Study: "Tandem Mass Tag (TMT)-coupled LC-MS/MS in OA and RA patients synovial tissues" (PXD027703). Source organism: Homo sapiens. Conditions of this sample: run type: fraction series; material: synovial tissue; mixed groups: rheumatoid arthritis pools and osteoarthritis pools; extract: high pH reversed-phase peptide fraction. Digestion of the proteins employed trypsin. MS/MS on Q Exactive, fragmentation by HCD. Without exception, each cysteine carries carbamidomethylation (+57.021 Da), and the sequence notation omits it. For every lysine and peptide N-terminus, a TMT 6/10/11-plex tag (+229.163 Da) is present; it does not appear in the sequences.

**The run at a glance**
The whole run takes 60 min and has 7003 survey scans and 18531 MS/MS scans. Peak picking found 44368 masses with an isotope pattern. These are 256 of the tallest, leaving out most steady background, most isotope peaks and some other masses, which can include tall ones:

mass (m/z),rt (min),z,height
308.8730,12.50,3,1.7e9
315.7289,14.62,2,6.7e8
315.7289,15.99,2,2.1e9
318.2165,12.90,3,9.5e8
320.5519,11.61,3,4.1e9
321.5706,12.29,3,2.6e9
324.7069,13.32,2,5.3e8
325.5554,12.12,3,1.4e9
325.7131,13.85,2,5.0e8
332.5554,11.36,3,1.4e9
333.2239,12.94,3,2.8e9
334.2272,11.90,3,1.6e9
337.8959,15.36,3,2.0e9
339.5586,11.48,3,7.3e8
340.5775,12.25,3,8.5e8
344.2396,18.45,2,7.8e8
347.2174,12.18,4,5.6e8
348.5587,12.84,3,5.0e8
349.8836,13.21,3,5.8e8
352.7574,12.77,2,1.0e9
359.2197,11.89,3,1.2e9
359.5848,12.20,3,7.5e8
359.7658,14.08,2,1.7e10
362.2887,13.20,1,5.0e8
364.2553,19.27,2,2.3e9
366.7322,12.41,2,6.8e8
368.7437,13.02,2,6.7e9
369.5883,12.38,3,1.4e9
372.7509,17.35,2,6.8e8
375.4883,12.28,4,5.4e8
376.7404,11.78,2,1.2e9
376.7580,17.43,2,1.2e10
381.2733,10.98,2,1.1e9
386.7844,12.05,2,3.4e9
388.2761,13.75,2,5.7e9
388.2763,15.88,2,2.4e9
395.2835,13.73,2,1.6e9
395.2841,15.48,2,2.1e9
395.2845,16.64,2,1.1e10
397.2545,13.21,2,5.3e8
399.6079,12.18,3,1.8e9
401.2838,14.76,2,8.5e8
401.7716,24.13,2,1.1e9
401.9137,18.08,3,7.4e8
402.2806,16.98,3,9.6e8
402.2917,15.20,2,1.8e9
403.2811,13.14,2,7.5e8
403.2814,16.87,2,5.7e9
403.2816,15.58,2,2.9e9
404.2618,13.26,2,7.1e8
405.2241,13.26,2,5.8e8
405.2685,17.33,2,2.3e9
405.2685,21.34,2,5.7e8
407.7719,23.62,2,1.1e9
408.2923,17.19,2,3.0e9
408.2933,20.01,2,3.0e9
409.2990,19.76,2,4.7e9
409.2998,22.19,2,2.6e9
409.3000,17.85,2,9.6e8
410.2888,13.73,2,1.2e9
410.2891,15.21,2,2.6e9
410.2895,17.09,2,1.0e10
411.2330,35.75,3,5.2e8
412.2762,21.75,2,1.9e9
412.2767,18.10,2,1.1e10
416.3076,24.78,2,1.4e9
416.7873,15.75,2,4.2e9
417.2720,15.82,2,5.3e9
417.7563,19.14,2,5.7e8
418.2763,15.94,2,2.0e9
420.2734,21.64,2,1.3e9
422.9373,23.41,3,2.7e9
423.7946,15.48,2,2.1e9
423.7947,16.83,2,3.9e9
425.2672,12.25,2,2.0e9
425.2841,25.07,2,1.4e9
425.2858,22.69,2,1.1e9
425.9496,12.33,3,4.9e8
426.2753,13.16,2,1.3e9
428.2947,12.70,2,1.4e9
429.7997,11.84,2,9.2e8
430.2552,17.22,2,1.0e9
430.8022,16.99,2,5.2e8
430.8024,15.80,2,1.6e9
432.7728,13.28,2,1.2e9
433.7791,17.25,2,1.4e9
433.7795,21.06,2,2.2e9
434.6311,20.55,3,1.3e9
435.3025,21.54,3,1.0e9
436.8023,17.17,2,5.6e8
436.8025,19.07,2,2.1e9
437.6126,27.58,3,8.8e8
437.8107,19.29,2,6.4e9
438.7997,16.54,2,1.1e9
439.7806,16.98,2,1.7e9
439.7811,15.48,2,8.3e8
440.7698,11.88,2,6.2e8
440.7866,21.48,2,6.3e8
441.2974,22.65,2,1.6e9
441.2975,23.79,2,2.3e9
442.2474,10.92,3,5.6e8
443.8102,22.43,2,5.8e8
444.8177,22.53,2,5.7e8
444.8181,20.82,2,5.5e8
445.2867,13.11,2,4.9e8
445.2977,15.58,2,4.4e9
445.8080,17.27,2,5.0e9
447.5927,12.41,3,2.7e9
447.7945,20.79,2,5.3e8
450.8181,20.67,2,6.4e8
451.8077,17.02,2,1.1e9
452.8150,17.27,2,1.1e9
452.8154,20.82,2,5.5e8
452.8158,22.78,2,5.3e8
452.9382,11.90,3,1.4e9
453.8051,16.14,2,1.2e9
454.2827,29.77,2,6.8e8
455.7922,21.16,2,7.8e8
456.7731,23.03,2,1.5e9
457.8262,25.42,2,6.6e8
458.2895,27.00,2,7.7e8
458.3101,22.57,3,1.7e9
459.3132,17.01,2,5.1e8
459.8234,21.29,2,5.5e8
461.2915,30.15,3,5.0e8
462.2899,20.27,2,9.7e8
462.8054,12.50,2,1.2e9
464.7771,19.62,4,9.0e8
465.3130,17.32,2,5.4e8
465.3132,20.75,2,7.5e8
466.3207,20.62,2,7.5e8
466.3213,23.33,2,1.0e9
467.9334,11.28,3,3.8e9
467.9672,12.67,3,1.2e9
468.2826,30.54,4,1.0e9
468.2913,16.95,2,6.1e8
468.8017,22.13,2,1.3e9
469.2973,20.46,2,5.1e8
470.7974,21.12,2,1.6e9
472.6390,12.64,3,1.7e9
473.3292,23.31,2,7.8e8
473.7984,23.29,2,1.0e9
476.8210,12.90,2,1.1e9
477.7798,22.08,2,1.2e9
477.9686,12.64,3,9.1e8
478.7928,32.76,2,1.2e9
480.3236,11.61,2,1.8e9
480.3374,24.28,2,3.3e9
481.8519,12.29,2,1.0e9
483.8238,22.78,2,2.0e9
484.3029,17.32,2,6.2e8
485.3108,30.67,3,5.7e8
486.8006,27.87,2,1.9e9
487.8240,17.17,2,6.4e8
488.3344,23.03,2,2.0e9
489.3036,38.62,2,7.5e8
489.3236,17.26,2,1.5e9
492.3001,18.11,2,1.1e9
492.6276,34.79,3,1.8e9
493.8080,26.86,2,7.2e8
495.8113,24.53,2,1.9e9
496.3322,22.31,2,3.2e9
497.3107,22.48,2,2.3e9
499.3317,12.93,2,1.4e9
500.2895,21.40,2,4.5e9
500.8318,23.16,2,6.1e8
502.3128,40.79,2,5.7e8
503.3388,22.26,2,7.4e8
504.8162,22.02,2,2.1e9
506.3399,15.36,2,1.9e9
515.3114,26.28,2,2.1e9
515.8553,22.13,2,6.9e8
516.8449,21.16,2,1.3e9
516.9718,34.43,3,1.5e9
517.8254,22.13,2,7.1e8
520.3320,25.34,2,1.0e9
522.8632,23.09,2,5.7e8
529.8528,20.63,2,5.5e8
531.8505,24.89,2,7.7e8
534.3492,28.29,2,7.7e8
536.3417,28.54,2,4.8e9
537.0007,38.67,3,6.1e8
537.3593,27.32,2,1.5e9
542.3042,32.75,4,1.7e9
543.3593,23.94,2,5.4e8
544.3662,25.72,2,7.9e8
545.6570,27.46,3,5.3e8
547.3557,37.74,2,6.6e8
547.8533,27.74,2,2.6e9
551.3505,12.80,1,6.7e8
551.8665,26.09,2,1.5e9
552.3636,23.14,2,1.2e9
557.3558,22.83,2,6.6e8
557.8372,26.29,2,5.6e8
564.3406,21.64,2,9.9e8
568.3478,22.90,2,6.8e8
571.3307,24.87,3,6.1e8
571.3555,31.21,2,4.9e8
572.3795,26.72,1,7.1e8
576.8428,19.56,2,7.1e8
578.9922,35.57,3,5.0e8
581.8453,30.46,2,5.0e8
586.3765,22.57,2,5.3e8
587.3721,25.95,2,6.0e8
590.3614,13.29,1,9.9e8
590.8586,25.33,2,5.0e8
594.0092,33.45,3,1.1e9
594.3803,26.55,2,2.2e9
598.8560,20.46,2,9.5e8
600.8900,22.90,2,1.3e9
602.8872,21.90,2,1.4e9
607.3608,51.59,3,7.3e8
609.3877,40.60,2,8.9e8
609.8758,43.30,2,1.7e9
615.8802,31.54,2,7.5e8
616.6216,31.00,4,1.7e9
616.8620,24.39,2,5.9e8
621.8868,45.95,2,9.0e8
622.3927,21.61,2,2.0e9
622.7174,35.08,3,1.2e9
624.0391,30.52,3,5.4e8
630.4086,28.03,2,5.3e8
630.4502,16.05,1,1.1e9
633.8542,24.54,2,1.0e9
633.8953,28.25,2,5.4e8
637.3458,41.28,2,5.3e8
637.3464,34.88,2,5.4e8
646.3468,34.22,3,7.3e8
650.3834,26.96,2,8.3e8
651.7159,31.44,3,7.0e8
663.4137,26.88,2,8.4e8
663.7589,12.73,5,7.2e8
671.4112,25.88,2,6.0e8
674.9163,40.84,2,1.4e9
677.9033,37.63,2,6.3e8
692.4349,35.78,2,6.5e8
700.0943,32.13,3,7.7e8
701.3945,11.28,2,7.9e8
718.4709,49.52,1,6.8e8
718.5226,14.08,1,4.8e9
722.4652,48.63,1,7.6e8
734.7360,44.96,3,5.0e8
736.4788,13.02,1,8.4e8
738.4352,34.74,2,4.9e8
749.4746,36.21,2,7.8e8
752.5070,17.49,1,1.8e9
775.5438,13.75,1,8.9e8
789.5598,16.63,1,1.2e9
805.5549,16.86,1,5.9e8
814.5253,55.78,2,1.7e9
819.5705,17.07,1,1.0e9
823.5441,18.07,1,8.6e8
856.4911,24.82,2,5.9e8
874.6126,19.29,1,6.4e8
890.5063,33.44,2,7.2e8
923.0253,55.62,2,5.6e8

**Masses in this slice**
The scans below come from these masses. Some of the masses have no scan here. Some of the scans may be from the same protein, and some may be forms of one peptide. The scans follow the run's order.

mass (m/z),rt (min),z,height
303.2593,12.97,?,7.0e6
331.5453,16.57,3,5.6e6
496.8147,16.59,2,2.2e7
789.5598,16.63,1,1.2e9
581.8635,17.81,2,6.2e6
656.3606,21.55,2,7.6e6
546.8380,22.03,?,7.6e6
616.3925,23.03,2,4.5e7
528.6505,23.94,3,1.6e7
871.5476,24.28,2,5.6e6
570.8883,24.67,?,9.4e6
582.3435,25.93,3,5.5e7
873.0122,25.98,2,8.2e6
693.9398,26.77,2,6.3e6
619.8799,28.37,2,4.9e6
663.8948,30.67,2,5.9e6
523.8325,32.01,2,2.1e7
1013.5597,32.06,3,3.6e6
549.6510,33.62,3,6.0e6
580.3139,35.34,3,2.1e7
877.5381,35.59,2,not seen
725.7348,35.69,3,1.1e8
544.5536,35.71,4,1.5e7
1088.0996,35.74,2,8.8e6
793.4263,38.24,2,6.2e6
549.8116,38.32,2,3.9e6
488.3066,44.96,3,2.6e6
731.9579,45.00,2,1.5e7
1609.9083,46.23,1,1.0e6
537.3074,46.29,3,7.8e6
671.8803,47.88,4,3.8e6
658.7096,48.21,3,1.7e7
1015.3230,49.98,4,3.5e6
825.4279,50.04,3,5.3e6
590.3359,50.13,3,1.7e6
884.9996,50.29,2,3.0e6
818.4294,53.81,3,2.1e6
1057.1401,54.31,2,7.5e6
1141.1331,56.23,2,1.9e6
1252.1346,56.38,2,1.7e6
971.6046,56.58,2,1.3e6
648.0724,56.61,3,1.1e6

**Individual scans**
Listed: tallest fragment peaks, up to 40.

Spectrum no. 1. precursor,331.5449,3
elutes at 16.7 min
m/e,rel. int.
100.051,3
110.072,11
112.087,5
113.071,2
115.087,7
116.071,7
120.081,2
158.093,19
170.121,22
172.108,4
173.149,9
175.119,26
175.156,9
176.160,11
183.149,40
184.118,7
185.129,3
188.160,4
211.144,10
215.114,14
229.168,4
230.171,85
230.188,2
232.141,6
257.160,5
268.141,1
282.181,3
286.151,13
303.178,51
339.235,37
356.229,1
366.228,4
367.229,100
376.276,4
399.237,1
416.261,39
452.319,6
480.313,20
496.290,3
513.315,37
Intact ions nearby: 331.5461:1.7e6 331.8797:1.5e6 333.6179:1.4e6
Call: HIPIAGR (0.95)
Protein: Actin-related protein 3 (ACTR3, P61158) (or a close relative)
Assigned peaks: 110.072 is Imm-H, 112.087 is Imm-R-NH3, 158.093 is y1-NH3, 175.119 is y1, 183.149 is internal IP-CO, 184.118 is b1++, 185.129 is internal IA, 211.144 is internal IP, 215.114 is y2-NH3, 230.171 is intact tag, 232.141 is y2, 257.160 is y5++, 282.181 is internal PIA, 286.151 is y3-NH3, 303.178 is y3, 339.235 is a1, 367.229 is b1, 399.237 is y4-NH3, 416.261 is y4, 452.319 is a2, 480.313 is b2, 496.290 is y5-NH3, 513.315 is y5

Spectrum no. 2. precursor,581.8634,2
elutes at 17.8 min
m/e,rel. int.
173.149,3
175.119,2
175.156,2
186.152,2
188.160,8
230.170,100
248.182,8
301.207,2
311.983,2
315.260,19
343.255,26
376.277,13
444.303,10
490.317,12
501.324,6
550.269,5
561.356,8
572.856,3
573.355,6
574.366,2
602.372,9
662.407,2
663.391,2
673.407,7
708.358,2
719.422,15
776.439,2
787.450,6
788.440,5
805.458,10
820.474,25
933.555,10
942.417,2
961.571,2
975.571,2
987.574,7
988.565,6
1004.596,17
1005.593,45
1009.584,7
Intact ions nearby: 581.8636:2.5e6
Call: LTGTANK (0.99)
Protein: Poly [ADP-ribose] polymerase 1 (PARP1, P09874)
Assigned peaks: 230.170 is intact tag, 315.260 is a1, 343.255 is b1, 376.277 is y1, 444.303 is b2, 490.317 is y2, 501.324 is b3, 561.356 is y3, 572.856 is prec-H2O++, 573.355 is prec-NH3++, 602.372 is b4, 662.407 is y4, 673.407 is b5, 719.422 is y5, 787.450 is b6, 820.474 is y6

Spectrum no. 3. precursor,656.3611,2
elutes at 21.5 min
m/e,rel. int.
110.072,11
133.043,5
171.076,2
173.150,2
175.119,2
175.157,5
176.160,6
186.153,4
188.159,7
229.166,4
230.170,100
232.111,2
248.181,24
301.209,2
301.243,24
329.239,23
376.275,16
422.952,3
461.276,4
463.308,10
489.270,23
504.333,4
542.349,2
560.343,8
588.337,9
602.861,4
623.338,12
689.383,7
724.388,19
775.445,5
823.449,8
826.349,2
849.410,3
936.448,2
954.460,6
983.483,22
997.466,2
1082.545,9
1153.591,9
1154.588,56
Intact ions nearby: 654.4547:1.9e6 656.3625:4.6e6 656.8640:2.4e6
Call: VCVTCSK (0.99)
Protein: Isoform 1 of Four and a half LIM domains protein 1 (FHL1, Q13642-1) (or a close relative)
Assigned peaks: 133.043 is Imm-C(cam), 230.170 is intact tag, 301.243 is a1, 329.239 is b1, 376.275 is y1, 461.276 is a2, 463.308 is y2, 489.270 is b2, 560.343 is a3, 588.337 is b3, 623.338 is y3, 689.383 is b4, 724.388 is y4, 823.449 is y5, 849.410 is b5, 936.448 is b6, 983.483 is y6

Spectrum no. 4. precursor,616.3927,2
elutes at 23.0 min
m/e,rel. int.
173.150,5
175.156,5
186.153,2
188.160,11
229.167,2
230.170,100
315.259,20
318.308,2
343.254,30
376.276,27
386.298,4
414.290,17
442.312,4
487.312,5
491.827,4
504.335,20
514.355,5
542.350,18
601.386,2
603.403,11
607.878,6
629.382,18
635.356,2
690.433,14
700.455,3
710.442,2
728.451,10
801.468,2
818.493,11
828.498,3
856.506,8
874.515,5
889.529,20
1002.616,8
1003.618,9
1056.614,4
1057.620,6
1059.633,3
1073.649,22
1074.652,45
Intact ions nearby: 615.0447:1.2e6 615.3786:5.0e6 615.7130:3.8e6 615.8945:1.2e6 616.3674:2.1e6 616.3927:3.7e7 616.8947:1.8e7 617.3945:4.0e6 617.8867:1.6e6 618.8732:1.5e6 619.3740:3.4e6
Call: LAQSVQK (0.99)
Protein: Hypoxia up-regulated protein 1 (HYOU1, Q9Y4L1)
Assigned peaks: 230.170 is intact tag, 315.259 is a1, 343.254 is b1, 376.276 is y1, 386.298 is a2, 414.290 is b2, 487.312 is y2-NH3, 504.335 is y2, 514.355 is a3, 542.350 is b3, 601.386 is a4, 603.403 is y3, 607.878 is prec-NH3++, 629.382 is b4, 690.433 is y4, 700.455 is a5, 710.442 is b5-H2O, 728.451 is b5, 801.468 is y5-NH3, 818.493 is y5, 856.506 is b6, 889.529 is y6

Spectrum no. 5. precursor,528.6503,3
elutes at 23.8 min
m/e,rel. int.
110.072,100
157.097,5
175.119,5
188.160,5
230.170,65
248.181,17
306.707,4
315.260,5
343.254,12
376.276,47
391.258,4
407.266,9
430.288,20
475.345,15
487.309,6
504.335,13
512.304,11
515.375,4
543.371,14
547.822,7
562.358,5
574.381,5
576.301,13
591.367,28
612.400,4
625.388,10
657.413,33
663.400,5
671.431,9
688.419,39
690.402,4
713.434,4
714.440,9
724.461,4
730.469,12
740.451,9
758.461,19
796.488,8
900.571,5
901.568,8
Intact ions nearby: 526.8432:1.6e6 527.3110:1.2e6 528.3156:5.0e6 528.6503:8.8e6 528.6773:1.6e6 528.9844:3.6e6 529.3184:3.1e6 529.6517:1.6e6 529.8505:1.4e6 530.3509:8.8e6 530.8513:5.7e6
Call: LSINTHPSQK selected as M+1 (0.90)
Protein: Complement C3 (C3, P01024)
Assigned peaks: 110.072 is Imm-H, 230.170 is intact tag, 315.260 is a1, 343.254 is b1, 376.276 is y1, 430.288 is b2, 487.309 is y2-NH3, 504.335 is y2, 515.375 is a3, 543.371 is b3, 591.367 is y3, 657.413 is b4, 688.419 is y4, 730.469 is a5, 740.451 is b5-H2O, 758.461 is b5

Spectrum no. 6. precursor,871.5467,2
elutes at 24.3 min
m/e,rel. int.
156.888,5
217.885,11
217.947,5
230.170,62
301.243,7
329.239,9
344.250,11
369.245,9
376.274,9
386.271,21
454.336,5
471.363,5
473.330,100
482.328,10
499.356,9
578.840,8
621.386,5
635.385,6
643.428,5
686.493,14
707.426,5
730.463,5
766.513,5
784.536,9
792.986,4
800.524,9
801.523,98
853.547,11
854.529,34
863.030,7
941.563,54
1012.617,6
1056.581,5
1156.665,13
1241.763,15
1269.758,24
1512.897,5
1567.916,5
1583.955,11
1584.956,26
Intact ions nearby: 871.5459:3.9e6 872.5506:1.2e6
Call: VKDPNSGLPK (0.99)
Protein: Drebrin-like protein (DBNL, Q9UJU6)
Assigned peaks: 230.170 is intact tag, 301.243 is a1, 329.239 is b1, 376.274 is y1, 473.330 is y2, 578.840 is b7++, 635.385 is b8++, 643.428 is y4, 686.493 is b2, 707.426 is y9++, 730.463 is y5, 801.523 is b3, 863.030 is prec-NH3++, 941.563 is y7, 1012.617 is b5, 1056.581 is y8, 1156.665 is b7, 1241.763 is a8, 1269.758 is b8

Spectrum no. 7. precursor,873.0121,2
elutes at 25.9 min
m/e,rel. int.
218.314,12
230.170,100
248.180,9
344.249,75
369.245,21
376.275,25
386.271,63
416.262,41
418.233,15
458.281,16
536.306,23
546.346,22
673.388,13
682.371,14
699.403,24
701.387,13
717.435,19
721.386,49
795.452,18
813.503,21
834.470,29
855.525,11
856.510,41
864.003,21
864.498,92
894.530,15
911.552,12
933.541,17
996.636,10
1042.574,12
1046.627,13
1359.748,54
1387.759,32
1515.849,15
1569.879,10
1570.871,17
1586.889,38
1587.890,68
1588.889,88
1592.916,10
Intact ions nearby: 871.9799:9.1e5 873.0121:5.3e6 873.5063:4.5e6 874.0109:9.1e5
Call: RPSEIVIGQCK (0.99)
Protein: Histidine-rich glycoprotein (HRG, P04196)
Assigned peaks: 230.170 is intact tag, 376.275 is y1, 386.271 is b1, 536.306 is y2, 682.371 is b4-NH3, 699.403 is b4, 721.386 is y4, 795.452 is b5-NH3, 834.470 is y5, 864.003 is prec-H2O++, 864.498 is prec-NH3++, 894.530 is b6-NH3, 911.552 is b6, 933.541 is y6, 1046.627 is y7, 1359.748 is y10

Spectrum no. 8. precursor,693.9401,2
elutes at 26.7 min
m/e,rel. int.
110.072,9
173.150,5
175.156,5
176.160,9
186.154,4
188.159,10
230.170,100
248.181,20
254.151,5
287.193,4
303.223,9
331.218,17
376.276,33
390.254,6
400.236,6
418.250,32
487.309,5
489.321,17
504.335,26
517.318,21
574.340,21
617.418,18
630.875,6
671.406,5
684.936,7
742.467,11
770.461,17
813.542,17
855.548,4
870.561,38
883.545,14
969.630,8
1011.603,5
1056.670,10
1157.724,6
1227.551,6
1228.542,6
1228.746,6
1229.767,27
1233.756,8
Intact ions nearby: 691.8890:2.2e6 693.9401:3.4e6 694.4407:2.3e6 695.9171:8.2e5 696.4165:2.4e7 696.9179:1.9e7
Call: TSVGPVIQK (0.99)
Protein: NADPH-dependent 3-demethoxyubiquinone 3-hydroxylase, mitochondrial (COQ7, Q99807)
Assigned peaks: 230.170 is intact tag, 254.151 is internal VGP, 303.223 is a1, 331.218 is b1, 376.276 is y1, 390.254 is a2, 400.236 is b2-H2O, 418.250 is b2, 487.309 is y2-NH3, 489.321 is a3, 504.335 is y2, 517.318 is b3, 574.340 is b4, 617.418 is y3, 684.936 is prec-H2O++, 742.467 is a6, 770.461 is b6, 813.542 is y5, 855.548 is a7, 870.561 is y6, 883.545 is b7, 969.630 is y7, 1011.603 is b8, 1056.670 is y8

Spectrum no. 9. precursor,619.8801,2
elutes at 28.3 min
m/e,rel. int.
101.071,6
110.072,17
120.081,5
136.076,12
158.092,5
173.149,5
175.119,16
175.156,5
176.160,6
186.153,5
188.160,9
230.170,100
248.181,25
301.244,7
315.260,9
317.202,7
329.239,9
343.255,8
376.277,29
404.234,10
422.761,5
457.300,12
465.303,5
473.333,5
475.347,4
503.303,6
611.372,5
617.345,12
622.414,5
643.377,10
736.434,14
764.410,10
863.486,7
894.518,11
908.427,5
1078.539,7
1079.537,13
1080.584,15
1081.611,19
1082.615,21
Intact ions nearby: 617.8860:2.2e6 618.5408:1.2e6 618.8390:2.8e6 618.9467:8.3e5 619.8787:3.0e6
Call: SSVNFVK (0.99)
Protein: Heat shock 70 kDa protein 12B (HSPA12B, Q96MM6)
Assigned peaks: 120.081 is Imm-F, 230.170 is intact tag, 317.202 is b1, 376.277 is y1, 404.234 is b2, 475.347 is y2, 503.303 is b3, 611.372 is prec-NH3++, 617.345 is b4, 622.414 is y3, 764.410 is b5, 863.486 is b6

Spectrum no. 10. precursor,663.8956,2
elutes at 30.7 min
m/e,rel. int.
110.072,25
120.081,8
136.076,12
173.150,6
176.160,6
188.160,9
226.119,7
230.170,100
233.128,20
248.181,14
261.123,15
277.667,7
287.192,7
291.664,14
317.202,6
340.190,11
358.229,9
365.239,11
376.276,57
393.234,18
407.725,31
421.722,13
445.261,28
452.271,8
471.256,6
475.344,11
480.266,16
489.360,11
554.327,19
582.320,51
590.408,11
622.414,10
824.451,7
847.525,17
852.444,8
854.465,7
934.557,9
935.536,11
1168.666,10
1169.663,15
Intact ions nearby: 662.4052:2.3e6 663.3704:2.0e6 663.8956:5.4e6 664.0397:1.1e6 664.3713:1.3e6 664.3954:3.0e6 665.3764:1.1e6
Call: YSPQFVK (0.99)
Protein: Glycosyltransferase 8 domain-containing protein 1 (GLT8D1, Q68CQ7)
Assigned peaks: 120.081 is Imm-F, 136.076 is Imm-Y, 230.170 is intact tag, 365.239 is a1, 376.276 is y1, 393.234 is b1, 452.271 is a2, 475.344 is y2, 480.266 is b2, 622.414 is y3, 824.451 is a5, 847.525 is y5, 852.444 is b5, 934.557 is y6

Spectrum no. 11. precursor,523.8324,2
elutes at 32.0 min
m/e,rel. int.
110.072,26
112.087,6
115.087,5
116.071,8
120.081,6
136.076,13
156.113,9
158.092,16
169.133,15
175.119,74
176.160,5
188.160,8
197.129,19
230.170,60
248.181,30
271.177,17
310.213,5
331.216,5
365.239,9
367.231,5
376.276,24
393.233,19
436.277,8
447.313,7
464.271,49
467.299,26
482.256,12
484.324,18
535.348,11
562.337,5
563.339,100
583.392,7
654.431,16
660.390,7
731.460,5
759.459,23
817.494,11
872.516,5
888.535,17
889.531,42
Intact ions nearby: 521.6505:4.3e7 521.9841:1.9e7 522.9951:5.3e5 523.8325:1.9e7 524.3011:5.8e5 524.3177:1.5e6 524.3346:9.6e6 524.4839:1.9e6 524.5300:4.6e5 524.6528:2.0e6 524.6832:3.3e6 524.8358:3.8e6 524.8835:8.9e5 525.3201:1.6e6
Call: YAVPVLR (0.99)
Protein: Protein disulfide-isomerase A5 (PDIA5, Q14554)
Assigned peaks: 112.087 is Imm-R-NH3, 136.076 is Imm-Y, 158.092 is y1-NH3, 169.133 is internal VP-CO, 175.119 is y1, 197.129 is internal VP, 230.170 is intact tag, 271.177 is y2-NH3, 310.213 is internal PVL, 365.239 is a1, 367.231 is internal AVPV, 393.233 is b1, 436.277 is a2, 464.271 is b2, 467.299 is y4-NH3, 484.324 is y4, 535.348 is a3, 563.339 is b3, 583.392 is y5, 654.431 is y6, 660.390 is b4, 759.459 is b5

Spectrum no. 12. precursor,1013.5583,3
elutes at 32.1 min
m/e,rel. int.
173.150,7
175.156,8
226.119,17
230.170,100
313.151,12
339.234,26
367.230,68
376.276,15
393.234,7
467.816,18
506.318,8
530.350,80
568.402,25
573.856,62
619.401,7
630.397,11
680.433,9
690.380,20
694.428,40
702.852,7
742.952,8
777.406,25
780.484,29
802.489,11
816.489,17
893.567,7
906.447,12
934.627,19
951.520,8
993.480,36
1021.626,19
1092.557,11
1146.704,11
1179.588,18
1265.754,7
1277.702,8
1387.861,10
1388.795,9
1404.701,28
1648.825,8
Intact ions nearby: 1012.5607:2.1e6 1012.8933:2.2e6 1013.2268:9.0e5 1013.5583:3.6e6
Call: HPLKPDNQPFPQSVSESCPGK selected as M+2 (0.90)
Protein: Histidine-rich glycoprotein (HRG, P04196)
Assigned peaks: 226.119 is internal QP, 230.170 is intact tag, 313.151 is internal PQS, 339.234 is a1, 367.230 is b1, 376.276 is y1, 467.816 is b4++, 530.350 is y3, 568.402 is internal PLK, 573.856 is b6++, 690.380 is y4, 702.852 is y11++, 777.406 is y5, 780.484 is internal PLKPD, 906.447 is y6, 934.627 is b4, 993.480 is y7, 1092.557 is y8, 1146.704 is b6, 1179.588 is y9, 1388.795 is b8, 1404.701 is y11, 1648.825 is y13

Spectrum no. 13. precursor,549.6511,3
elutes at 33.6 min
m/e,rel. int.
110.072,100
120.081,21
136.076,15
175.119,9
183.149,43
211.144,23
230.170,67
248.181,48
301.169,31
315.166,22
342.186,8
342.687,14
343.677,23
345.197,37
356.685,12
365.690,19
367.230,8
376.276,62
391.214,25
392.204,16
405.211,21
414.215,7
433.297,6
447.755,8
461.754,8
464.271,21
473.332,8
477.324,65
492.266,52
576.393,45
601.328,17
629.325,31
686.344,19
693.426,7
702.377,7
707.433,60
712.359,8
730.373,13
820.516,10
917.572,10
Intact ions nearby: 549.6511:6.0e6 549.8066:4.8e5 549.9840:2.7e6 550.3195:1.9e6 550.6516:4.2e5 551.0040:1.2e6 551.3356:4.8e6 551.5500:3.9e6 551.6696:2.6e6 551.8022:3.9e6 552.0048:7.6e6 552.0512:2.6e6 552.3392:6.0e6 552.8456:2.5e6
Call: DFHTPIMVTK (0.99)
Protein: PDZ and LIM domain protein 2 (PDLIM2, Q96JY6)
Assigned peaks: 110.072 is Imm-H, 120.081 is Imm-F, 183.149 is internal PI-CO, 211.144 is internal PI, 230.170 is intact tag, 315.166 is b3++, 342.186 is internal PIM, 345.197 is b1, 356.685 is b4-H2O++, 365.690 is b4++, 376.276 is y1, 405.211 is b5-H2O++, 414.215 is b5++, 461.754 is b6-H2O++, 464.271 is a2, 477.324 is y2, 492.266 is b2, 576.393 is y3, 601.328 is a3, 629.325 is b3, 702.377 is a4, 707.433 is y4, 712.359 is b4-H2O, 730.373 is b4, 820.516 is y5, 917.572 is y6

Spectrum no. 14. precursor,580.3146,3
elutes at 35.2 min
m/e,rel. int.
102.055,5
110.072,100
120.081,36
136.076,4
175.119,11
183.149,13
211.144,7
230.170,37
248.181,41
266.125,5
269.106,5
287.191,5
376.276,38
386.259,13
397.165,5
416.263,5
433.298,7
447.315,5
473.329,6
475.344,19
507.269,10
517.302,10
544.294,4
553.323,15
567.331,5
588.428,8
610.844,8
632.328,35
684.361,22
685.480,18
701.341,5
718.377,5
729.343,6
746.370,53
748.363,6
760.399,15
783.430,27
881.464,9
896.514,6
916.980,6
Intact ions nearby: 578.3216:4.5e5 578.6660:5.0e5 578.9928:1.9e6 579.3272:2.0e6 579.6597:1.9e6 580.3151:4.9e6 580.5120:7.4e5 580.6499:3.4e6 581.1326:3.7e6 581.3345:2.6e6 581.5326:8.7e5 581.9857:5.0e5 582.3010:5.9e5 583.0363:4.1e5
Call: GVMDNPLVMHQLR (0.99)
Protein: Myosin-7 (MYH7, P12883) (or a close relative)
Assigned peaks: 110.072 is Imm-H, 175.119 is y1, 183.149 is internal PL-CO, 211.144 is internal PL, 230.170 is intact tag, 266.125 is internal HQ, 269.106 is internal MH, 287.191 is b1, 386.259 is b2, 397.165 is internal MHQ, 416.263 is y3, 517.302 is b3, 553.323 is y4, 632.328 is b4, 684.361 is y5, 718.377 is a5, 729.343 is b5-NH3, 746.370 is b5, 783.430 is y6, 896.514 is y7

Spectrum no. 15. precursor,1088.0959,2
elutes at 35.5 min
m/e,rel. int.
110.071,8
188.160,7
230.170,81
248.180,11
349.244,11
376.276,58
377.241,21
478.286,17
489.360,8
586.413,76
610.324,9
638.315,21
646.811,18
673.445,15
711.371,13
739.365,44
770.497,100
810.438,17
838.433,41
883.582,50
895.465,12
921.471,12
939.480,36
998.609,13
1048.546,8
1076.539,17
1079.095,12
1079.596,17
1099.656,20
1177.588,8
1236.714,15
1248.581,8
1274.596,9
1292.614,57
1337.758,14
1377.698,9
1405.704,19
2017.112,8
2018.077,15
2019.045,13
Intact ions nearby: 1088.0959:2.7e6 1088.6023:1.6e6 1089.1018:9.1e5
Call: FTCTVTHTDLPSPLK (0.99)
Protein: Immunoglobulin heavy constant mu (IGHM, P01871) (or a close relative)
Assigned peaks: 110.071 is Imm-H, 230.170 is intact tag, 349.244 is a1, 376.276 is y1, 377.241 is b1, 478.286 is b2, 489.360 is y2, 586.413 is y3, 610.324 is a3, 638.315 is b3, 646.811 is b9++, 673.445 is y4, 711.371 is a4, 739.365 is b4, 770.497 is y5, 810.438 is a5, 838.433 is b5, 883.582 is y6, 921.471 is b6-H2O, 939.480 is b6, 998.609 is y7, 1048.546 is a7, 1076.539 is b7, 1079.095 is prec-H2O++, 1079.596 is prec-H2O++ isotope, 1099.656 is y8, 1177.588 is b8, 1236.714 is y9, 1274.596 is b9-H2O, 1292.614 is b9, 1337.758 is y10, 1377.698 is a10, 1405.704 is b10

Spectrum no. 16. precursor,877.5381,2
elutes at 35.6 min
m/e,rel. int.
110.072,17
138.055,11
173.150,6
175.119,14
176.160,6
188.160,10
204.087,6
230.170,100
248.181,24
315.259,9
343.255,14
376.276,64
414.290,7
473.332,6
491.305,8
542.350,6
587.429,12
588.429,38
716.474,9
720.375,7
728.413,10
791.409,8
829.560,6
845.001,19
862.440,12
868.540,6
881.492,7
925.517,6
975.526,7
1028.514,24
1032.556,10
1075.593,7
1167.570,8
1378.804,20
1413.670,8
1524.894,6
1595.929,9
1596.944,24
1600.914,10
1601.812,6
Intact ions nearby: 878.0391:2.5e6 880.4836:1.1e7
Call: KELSSFIDK (0.99)
Protein: Vitamin D-binding protein (GC, P02774)
Assigned peaks: 230.170 is intact tag, 376.276 is y1, 491.305 is y2, 587.429 is b1, 716.474 is b2, 829.560 is b3, 868.540 is prec-H2O++, 925.517 is y6, 1378.804 is b8

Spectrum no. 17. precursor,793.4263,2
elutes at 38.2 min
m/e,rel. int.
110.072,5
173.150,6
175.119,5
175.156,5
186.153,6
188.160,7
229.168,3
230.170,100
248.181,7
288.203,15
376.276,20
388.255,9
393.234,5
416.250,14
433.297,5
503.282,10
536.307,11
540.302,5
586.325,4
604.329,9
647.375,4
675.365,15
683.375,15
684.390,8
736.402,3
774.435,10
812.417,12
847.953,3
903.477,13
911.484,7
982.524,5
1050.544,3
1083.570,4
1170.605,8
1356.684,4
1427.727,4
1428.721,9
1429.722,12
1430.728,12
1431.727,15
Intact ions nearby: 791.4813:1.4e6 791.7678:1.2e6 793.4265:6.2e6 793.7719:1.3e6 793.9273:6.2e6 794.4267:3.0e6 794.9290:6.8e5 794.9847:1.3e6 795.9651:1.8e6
Call: WSTAVEFCK (0.99)
Protein: Complement decay-accelerating factor (CD55, P08174)
Assigned peaks: 230.170 is intact tag, 376.276 is y1, 388.255 is a1, 416.250 is b1, 503.282 is b2, 536.307 is y2, 604.329 is b3, 647.375 is a4, 675.365 is b4, 683.375 is y3, 774.435 is b5, 812.417 is y4, 903.477 is b6, 911.484 is y5, 982.524 is y6, 1050.544 is b7, 1083.570 is y7, 1170.605 is y8

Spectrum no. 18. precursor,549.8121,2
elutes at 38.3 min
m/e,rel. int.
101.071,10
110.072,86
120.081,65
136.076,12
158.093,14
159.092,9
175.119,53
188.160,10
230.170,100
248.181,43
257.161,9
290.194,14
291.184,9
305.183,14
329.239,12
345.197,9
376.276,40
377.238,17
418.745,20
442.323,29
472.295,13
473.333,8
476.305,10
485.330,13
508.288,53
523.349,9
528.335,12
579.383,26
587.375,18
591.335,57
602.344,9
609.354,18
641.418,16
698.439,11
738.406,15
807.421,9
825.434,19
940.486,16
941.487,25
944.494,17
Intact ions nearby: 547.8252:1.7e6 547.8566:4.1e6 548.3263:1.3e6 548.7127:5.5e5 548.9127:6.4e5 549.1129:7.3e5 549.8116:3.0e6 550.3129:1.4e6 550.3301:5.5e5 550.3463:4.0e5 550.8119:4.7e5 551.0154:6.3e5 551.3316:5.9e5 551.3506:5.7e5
Call: FVDFSVR (0.99)
Protein: Histidine-rich glycoprotein (HRG, P04196)
Assigned peaks: 120.081 is Imm-F, 158.093 is y1-NH3, 175.119 is y1, 230.170 is intact tag, 257.161 is y2-NH3, 377.238 is b1, 476.305 is b2, 508.288 is y4, 591.335 is b3, 738.406 is b4, 807.421 is b5-H2O, 825.434 is b5

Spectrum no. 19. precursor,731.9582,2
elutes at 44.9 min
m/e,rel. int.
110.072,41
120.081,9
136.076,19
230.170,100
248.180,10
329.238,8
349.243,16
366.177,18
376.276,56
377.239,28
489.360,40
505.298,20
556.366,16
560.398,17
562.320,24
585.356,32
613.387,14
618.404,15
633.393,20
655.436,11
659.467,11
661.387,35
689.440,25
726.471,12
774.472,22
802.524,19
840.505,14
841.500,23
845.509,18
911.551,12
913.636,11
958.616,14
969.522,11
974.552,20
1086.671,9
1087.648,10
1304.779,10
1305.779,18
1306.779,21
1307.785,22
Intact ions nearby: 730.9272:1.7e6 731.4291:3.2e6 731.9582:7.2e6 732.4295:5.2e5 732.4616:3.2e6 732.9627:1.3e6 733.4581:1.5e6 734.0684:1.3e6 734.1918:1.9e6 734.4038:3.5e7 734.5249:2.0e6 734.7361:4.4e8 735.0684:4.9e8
Call: FQGVIAELK (0.99)
Protein: Collagen alpha-1(XVIII) chain (COL18A1, P39060)
Assigned peaks: 120.081 is Imm-F, 230.170 is intact tag, 349.243 is a1, 376.276 is y1, 377.239 is b1, 489.360 is y2, 505.298 is b2, 562.320 is b3, 618.404 is y3, 633.393 is a4, 661.387 is b4, 689.440 is y4, 774.472 is b5, 802.524 is y5, 845.509 is b6, 958.616 is y7, 974.552 is b7, 1086.671 is y8

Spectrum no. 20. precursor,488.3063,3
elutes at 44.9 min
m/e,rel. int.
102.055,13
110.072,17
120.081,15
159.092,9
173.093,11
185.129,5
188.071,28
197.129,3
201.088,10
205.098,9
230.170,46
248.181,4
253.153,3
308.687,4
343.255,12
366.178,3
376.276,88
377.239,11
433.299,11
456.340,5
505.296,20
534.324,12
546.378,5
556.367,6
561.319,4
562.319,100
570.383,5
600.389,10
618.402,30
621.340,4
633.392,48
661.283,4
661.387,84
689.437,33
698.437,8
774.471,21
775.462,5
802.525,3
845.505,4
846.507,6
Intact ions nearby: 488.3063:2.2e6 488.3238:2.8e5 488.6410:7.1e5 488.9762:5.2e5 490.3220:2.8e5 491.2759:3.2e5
The same neutral mass as scan 19, in a different charge state and at about the same time. Shared peaks include scan 19's b3, b4, b5, b6, y1, y3, y4 and y5.
Call: FQGVIAELK (0.99)
Protein: Collagen alpha-1(XVIII) chain (COL18A1, P39060)
Assigned peaks: 102.055 is Imm-E, 120.081 is Imm-F, 173.093 is internal AE-CO, 185.129 is internal IA, 201.088 is internal AE, 230.170 is intact tag, 376.276 is y1, 377.239 is b1, 505.296 is b2, 534.324 is a3, 562.319 is b3, 600.389 is y3-H2O, 618.402 is y3, 633.392 is a4, 661.387 is b4, 689.437 is y4, 774.471 is b5, 802.525 is y5, 845.505 is b6

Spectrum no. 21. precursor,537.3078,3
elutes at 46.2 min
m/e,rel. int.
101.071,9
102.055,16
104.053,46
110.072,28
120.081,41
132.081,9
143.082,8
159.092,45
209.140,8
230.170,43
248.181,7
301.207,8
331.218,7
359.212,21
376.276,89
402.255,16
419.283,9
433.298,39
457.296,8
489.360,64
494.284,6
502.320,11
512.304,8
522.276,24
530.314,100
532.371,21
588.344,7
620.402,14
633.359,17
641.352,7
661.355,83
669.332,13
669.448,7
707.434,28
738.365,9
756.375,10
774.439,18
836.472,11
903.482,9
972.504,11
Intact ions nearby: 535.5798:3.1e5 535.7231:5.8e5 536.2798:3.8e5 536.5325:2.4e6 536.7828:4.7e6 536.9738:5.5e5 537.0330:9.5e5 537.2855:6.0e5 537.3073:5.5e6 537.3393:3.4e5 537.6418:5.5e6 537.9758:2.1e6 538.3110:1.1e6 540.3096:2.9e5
Call: ATQMLESMIK (0.99)
Protein: Pyruvate kinase PKM (PKM, P14618)
Assigned peaks: 101.071 is Imm-Q, 102.055 is Imm-E, 104.053 is Imm-M, 230.170 is intact tag, 301.207 is b1, 376.276 is y1, 402.255 is b2, 489.360 is y2, 502.320 is a3, 512.304 is b3-H2O, 530.314 is b3, 620.402 is y3, 633.359 is a4, 661.355 is b4, 707.434 is y4, 774.439 is b5, 836.472 is y5, 903.482 is b6, 972.504 is b7-H2O

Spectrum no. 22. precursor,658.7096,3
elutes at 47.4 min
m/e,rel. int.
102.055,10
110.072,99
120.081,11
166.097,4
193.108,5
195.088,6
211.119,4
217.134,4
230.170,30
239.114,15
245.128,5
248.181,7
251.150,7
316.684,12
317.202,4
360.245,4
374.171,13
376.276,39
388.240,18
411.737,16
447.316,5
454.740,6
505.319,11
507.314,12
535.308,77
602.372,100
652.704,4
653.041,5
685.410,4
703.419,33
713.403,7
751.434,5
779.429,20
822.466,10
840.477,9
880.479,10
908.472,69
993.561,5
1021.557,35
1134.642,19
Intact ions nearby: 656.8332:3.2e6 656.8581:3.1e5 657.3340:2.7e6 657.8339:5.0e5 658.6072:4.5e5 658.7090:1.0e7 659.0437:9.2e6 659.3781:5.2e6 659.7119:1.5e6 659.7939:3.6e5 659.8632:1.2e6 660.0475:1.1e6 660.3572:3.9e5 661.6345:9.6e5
Call: SAFPFELLHTPEK (0.99)
Protein: Epoxide hydrolase 1 (EPHX1, P07099)
Assigned peaks: 102.055 is Imm-E, 110.072 is Imm-H, 120.081 is Imm-F, 211.119 is internal HT-CO, 217.134 is internal FP-CO, 230.170 is intact tag, 239.114 is internal HT, 245.128 is internal FP, 251.150 is internal LH, 317.202 is b1, 360.245 is a2, 374.171 is internal PFE, 376.276 is y1, 388.240 is b2, 411.737 is y5-H2O++, 505.319 is y2, 507.314 is a3, 535.308 is b3, 602.372 is y3, 652.704 is prec-H2O+++, 653.041 is prec-H2O+++ isotope, 685.410 is y4-H2O, 703.419 is y4, 751.434 is a5, 779.429 is b5, 822.466 is y5-H2O, 840.477 is y5, 880.479 is a6, 908.472 is b6, 993.561 is a7, 1021.557 is b7, 1134.642 is b8

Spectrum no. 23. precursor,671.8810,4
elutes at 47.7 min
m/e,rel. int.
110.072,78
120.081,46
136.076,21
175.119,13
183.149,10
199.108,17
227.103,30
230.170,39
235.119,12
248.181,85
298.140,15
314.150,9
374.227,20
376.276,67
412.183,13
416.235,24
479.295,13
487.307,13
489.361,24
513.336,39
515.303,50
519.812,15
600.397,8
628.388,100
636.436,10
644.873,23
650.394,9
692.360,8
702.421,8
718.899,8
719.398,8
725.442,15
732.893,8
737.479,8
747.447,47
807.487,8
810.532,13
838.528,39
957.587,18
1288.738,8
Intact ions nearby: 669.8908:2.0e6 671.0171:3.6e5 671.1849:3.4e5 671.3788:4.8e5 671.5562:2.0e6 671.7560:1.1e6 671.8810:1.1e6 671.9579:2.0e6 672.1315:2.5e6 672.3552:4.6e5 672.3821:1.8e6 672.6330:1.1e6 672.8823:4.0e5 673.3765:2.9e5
Call: GEVLPLPEANFPSFPLPHHK (0.99)
Protein: Histidine-rich glycoprotein (HRG, P04196)
Assigned peaks: 110.072 is Imm-H, 120.081 is Imm-F, 199.108 is internal PE-CO, 227.103 is internal PE, 230.170 is intact tag, 235.119 is internal PH, 298.140 is internal PEA, 374.227 is y4++, 376.276 is y1, 412.183 is internal PEAN, 416.235 is b2, 479.295 is y6++, 487.307 is a3, 513.336 is y2, 515.303 is b3, 600.397 is a4, 628.388 is b4, 644.873 is y9++, 650.394 is y3, 725.442 is b5, 747.447 is y4, 810.532 is a6, 838.528 is b6, 957.587 is y6, 1288.738 is y9

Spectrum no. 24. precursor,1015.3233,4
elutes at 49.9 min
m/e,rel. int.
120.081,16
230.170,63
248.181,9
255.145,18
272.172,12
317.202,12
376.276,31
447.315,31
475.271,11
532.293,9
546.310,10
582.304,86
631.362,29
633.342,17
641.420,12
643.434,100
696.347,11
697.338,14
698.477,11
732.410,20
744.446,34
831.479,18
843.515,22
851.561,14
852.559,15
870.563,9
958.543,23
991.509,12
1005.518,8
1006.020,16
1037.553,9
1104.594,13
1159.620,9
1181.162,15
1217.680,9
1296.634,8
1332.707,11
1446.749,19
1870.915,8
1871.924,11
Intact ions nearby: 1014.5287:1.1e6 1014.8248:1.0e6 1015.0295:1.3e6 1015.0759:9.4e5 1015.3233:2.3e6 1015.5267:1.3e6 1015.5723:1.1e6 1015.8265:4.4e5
Call: STNVIVDSGGFDELGGLLKPTVASQNQNLPVAK selected as M+2 (0.85)
Protein: Phosphatidylinositol-binding clathrin assembly protein (PICALM, Q13492)
Assigned peaks: 120.081 is Imm-F, 230.170 is intact tag, 317.202 is b1, 376.276 is y1, 447.315 is y2, 532.293 is b3, 631.362 is b4, 643.434 is y4, 744.446 is b5, 843.515 is b6, 870.563 is y6, 958.543 is b7, 1159.620 is b10, 1181.162 is b19++

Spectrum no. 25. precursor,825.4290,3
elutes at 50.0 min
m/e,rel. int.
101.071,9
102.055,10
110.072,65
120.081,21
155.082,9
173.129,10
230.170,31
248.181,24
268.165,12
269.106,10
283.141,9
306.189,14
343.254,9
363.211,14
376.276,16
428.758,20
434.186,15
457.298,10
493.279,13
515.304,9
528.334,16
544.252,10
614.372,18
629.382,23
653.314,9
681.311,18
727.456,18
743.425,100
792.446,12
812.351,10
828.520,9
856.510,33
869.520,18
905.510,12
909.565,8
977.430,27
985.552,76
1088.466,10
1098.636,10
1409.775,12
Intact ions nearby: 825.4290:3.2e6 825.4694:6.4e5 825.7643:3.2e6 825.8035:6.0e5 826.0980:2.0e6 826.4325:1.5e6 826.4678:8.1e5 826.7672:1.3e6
Call: LNATNIELATVQPGQNFHMF (0.99)
Protein: Proteasome subunit alpha type-5 (PSMA5, P28066)
Assigned peaks: 101.071 is Imm-Q, 102.055 is Imm-E, 110.072 is Imm-H, 120.081 is Imm-F, 155.082 is internal PG, 230.170 is intact tag, 269.106 is internal HM, 283.141 is internal QPG, 343.254 is b1, 434.186 is y3, 457.298 is b2, 528.334 is b3, 544.252 is internal PGQNF, 629.382 is b4, 681.311 is internal PGQNFH, 743.425 is b5, 828.520 is a6, 856.510 is b6, 977.430 is y8, 985.552 is b7, 1088.466 is y9-NH3, 1098.636 is b8

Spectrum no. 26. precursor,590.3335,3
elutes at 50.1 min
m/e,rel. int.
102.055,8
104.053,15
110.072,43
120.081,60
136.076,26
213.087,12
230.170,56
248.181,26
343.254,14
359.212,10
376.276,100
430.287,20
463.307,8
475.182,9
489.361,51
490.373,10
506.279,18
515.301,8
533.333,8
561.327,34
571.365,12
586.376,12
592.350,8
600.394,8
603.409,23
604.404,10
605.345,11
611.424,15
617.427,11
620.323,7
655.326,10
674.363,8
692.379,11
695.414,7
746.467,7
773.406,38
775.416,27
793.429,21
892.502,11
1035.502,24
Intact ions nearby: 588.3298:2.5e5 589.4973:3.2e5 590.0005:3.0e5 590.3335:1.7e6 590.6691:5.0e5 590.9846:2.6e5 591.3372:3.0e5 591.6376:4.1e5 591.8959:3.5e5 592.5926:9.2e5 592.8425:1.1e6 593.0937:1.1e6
Call: EFVSTVMEQLK (0.99)
Protein: Integrin alpha-M (ITGAM, P11215)
Assigned peaks: 102.055 is Imm-E, 104.053 is Imm-M, 120.081 is Imm-F, 230.170 is intact tag, 359.212 is b1, 376.276 is y1, 489.361 is y2, 506.279 is b2, 600.394 is y3-NH3, 605.345 is b3, 617.427 is y3, 674.363 is b4-H2O, 692.379 is b4, 746.467 is y4, 775.416 is b5-H2O, 793.429 is b5, 892.502 is b6

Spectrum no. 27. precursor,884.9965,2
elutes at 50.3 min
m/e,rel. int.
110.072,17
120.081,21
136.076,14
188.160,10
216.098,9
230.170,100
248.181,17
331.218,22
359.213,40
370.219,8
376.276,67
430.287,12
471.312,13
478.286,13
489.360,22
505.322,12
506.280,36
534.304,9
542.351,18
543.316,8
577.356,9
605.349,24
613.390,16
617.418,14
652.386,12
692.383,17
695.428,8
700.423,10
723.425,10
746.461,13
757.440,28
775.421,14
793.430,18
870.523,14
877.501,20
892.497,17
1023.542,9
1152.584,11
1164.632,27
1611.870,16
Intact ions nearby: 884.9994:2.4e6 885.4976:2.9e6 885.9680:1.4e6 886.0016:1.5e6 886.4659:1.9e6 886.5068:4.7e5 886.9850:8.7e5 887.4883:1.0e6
Same neutral mass as scan 26, at another charge and at about the same time. Recurring here: scan 26's b3, b4, b5, b6, y1, y2, y3 and y4.
Call: EFVSTVMEQLK (0.99)
Protein: Integrin alpha-M (ITGAM, P11215)
Assigned peaks: 120.081 is Imm-F, 230.170 is intact tag, 331.218 is a1, 359.213 is b1, 376.276 is y1, 478.286 is a2, 489.360 is y2, 506.280 is b2, 577.356 is a3, 605.349 is b3, 617.418 is y3, 692.383 is b4, 746.461 is y4, 775.421 is b5-H2O, 793.430 is b5, 877.501 is y5, 892.497 is b6, 1023.542 is b7, 1152.584 is b8

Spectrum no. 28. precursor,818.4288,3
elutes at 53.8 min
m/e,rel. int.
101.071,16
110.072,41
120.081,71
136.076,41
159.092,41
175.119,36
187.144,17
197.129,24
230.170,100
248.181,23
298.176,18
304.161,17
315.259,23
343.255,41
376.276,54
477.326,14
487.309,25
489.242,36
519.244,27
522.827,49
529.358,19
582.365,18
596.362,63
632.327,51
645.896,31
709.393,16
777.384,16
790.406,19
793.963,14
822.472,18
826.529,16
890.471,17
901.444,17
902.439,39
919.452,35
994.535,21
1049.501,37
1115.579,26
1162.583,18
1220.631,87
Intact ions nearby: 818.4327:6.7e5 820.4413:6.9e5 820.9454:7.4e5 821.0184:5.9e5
Call: ECIWTITVPEGQTVSLSFR selected as M+1 (0.90)
Protein: Procollagen C-endopeptidase enhancer 1 (PCOLCE, Q15113)
Assigned peaks: 101.071 is Imm-Q, 120.081 is Imm-F, 159.092 is Imm-W, 175.119 is y1, 230.170 is intact tag, 298.176 is internal TVP, 519.244 is b2, 632.327 is b3, 901.444 is b5-H2O, 919.452 is b5, 994.535 is y9, 1115.579 is b7-H2O, 1220.631 is y11

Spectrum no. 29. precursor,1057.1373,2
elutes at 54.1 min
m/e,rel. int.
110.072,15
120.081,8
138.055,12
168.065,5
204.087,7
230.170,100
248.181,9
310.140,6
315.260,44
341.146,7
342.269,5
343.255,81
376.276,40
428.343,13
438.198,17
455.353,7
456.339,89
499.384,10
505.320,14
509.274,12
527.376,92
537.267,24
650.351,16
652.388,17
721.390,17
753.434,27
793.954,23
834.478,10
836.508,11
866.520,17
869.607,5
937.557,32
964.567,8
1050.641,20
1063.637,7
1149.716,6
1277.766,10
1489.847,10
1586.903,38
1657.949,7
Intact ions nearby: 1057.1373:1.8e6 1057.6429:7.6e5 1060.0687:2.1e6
Call: IIAPPDQVIALTFEK (0.99)
Protein: Procollagen C-endopeptidase enhancer 1 (PCOLCE, Q15113)
Assigned peaks: 120.081 is Imm-F, 230.170 is intact tag, 310.140 is internal PPD, 315.260 is a1, 341.146 is internal PDQ, 343.255 is b1, 376.276 is y1, 428.343 is a2, 438.198 is internal PPDQ, 456.339 is b2, 499.384 is a3, 505.320 is y2, 527.376 is b3, 537.267 is internal PPDQV, 650.351 is internal PPDQVI, 652.388 is y3, 753.434 is y4, 793.954 is y12++, 836.508 is b6, 866.520 is y5, 937.557 is y6, 964.567 is b7, 1050.641 is y7, 1063.637 is b8, 1149.716 is y8, 1277.766 is y9, 1489.847 is y11, 1586.903 is y12, 1657.949 is y13

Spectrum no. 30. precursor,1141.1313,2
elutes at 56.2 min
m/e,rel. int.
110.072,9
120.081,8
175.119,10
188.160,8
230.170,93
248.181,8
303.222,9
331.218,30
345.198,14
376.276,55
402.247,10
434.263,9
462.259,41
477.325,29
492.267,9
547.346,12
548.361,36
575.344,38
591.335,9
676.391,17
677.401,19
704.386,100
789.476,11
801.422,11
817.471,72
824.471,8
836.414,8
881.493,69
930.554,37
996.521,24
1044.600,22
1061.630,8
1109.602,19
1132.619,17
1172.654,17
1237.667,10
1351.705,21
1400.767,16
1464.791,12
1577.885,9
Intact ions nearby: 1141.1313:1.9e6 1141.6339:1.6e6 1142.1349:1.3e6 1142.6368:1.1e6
Call: TMLELLNQLDGFEATK (0.99)
Protein: 26S proteasome regulatory subunit 8 (PSMC5, P62195)
Assigned peaks: 120.081 is Imm-F, 230.170 is intact tag, 303.222 is a1, 331.218 is b1, 376.276 is y1, 434.263 is a2, 462.259 is b2, 477.325 is y2, 547.346 is a3, 548.361 is y3, 575.344 is b3, 676.391 is a4, 677.401 is y4, 704.386 is b4, 789.476 is a5, 817.471 is b5, 824.471 is y5, 881.493 is y6, 930.554 is b6, 996.521 is y7, 1044.600 is b7, 1109.602 is y8, 1132.619 is prec-NH3++, 1172.654 is b8, 1237.667 is y9, 1351.705 is y10, 1400.767 is b10, 1464.791 is y11, 1577.885 is y12
Likely also present: DFVMNLVNSLDIGNDNIR (2+, m/z 1139.60): 175.119 is y1, 402.247 is y3, 492.267 is b2, 591.335 is b3, 801.422 is y7, 836.414 is b5

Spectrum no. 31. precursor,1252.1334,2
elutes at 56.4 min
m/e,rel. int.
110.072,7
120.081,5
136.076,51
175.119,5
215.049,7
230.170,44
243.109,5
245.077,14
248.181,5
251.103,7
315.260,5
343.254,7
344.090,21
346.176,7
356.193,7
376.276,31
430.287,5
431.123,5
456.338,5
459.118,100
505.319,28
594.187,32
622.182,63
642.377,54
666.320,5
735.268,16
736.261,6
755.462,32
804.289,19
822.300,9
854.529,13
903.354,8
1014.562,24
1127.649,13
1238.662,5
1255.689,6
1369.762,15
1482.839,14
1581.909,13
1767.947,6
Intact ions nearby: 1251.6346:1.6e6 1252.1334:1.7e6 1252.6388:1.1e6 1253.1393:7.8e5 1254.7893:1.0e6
Call: SLLSMLSDLQ(deam)IYQDSFEQR (0.25) or SLLSMLSDLQIYQ(deam)DSFEQR (0.20) or ELAGNSSTPPPVSPGRGNPM(ox)HR (0.15)
Protein: Cullin-4B (CUL4B, Q13620), if the peptide is right
Assigned peaks under the best match: 120.081 is Imm-F, 136.076 is Imm-Y, 175.119 is y1, 230.170 is intact tag, 430.287 is b2, 666.320 is y5

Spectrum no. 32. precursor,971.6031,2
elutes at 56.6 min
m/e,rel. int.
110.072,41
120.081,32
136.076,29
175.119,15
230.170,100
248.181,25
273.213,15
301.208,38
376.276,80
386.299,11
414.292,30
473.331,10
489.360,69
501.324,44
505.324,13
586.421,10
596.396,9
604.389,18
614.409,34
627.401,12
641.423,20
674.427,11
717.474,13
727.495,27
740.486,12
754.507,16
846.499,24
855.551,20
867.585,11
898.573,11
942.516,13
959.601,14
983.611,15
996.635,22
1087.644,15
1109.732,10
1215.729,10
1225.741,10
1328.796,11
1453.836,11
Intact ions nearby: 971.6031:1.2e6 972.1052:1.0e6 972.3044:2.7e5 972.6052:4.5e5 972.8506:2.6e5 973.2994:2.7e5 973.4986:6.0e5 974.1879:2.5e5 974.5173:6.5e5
Call: AISILQQIELDLK (0.99)
Protein: Eukaryotic initiation factor 4A-I (EIF4A1, P60842)
Assigned peaks: 230.170 is intact tag, 273.213 is a1, 301.208 is b1, 376.276 is y1, 386.299 is a2, 414.292 is b2, 473.331 is a3, 489.360 is y2, 501.324 is b3, 596.396 is b4-H2O, 604.389 is y3, 614.409 is b4, 717.474 is y4, 727.495 is b5, 855.551 is b6, 959.601 is y6, 983.611 is b7, 1215.729 is y8, 1225.741 is b9, 1328.796 is y9, 1453.836 is b11

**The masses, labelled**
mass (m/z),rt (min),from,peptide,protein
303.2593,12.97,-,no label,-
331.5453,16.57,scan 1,HIPIAGR,ACTR3 (or a close relative)
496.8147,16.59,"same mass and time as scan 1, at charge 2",HIPIAGR,ACTR3 (or a close relative)
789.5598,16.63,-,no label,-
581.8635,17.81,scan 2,LTGTANK,PARP1
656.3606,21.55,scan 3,VCVTCSK,FHL1 (or a close relative)
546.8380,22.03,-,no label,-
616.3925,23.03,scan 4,LAQSVQK,HYOU1
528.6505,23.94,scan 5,LSINTHPSQK selected as M+1,C3
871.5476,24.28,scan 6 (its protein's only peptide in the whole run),VKDPNSGLPK,DBNL (rests on one peptide)
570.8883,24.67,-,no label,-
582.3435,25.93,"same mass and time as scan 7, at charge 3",RPSEIVIGQCK,HRG
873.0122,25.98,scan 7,RPSEIVIGQCK,HRG
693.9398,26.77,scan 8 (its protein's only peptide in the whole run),TSVGPVIQK,COQ7 (rests on one peptide)
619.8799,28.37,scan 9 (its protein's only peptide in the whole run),SSVNFVK,HSPA12B (rests on one peptide)
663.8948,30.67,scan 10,YSPQFVK,GLT8D1
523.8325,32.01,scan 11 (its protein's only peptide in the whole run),YAVPVLR,PDIA5 (rests on one peptide)
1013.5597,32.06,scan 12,HPLKPDNQPFPQSVSESCPGK selected as M+2,HRG
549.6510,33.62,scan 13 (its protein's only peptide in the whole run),DFHTPIMVTK,PDLIM2 (rests on one peptide)
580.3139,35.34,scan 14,GVMDNPLVMHQLR,MYH7 (or a close relative)
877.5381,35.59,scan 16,KELSSFIDK,GC
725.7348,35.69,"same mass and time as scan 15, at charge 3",FTCTVTHTDLPSPLK,IGHM (or a close relative)
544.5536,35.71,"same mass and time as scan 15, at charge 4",FTCTVTHTDLPSPLK,IGHM (or a close relative)
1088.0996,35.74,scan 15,FTCTVTHTDLPSPLK,IGHM (or a close relative)
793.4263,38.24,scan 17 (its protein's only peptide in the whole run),WSTAVEFCK,CD55 (rests on one peptide)
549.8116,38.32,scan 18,FVDFSVR,HRG
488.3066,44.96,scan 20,FQGVIAELK,COL18A1
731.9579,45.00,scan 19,FQGVIAELK,COL18A1
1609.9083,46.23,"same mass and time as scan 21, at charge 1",ATQMLESMIK,PKM
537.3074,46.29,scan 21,ATQMLESMIK,PKM
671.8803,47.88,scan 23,GEVLPLPEANFPSFPLPHHK,HRG
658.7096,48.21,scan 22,SAFPFELLHTPEK,EPHX1
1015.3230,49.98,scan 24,STNVIVDSGGFDELGGLLKPTVASQNQNLPVAK selected as M+2,PICALM
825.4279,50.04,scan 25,LNATNIELATVQPGQNFHMF,PSMA5
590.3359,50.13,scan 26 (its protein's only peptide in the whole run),EFVSTVMEQLK,ITGAM (rests on one peptide)
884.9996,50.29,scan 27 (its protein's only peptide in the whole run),EFVSTVMEQLK,ITGAM (rests on one peptide)
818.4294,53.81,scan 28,ECIWTITVPEGQTVSLSFR selected as M+1,PCOLCE
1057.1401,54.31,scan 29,IIAPPDQVIALTFEK,PCOLCE
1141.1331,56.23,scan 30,TMLELLNQLDGFEATK,PSMC5
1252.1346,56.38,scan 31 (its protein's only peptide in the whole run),SLLSMLSDLQ(deam)IYQDSFEQR (only a guess),"CUL4B, if the peptide is right (rests on one peptide)"
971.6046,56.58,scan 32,AISILQQIELDLK,EIF4A1
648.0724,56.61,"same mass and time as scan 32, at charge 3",AISILQQIELDLK,EIF4A1

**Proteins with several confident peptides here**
- Scans 7, 12, 18 and 23: 4 peptides of Histidine-rich glycoprotein (HRG, P04196). These scans cover residues 96-106, 195-201 and 467-507 of its 525 residues.
- Scans 28 and 29: 2 peptides of Procollagen C-endopeptidase enhancer 1 (PCOLCE, Q15113). These scans cover residues 62-80 and 190-204 of its 449 residues.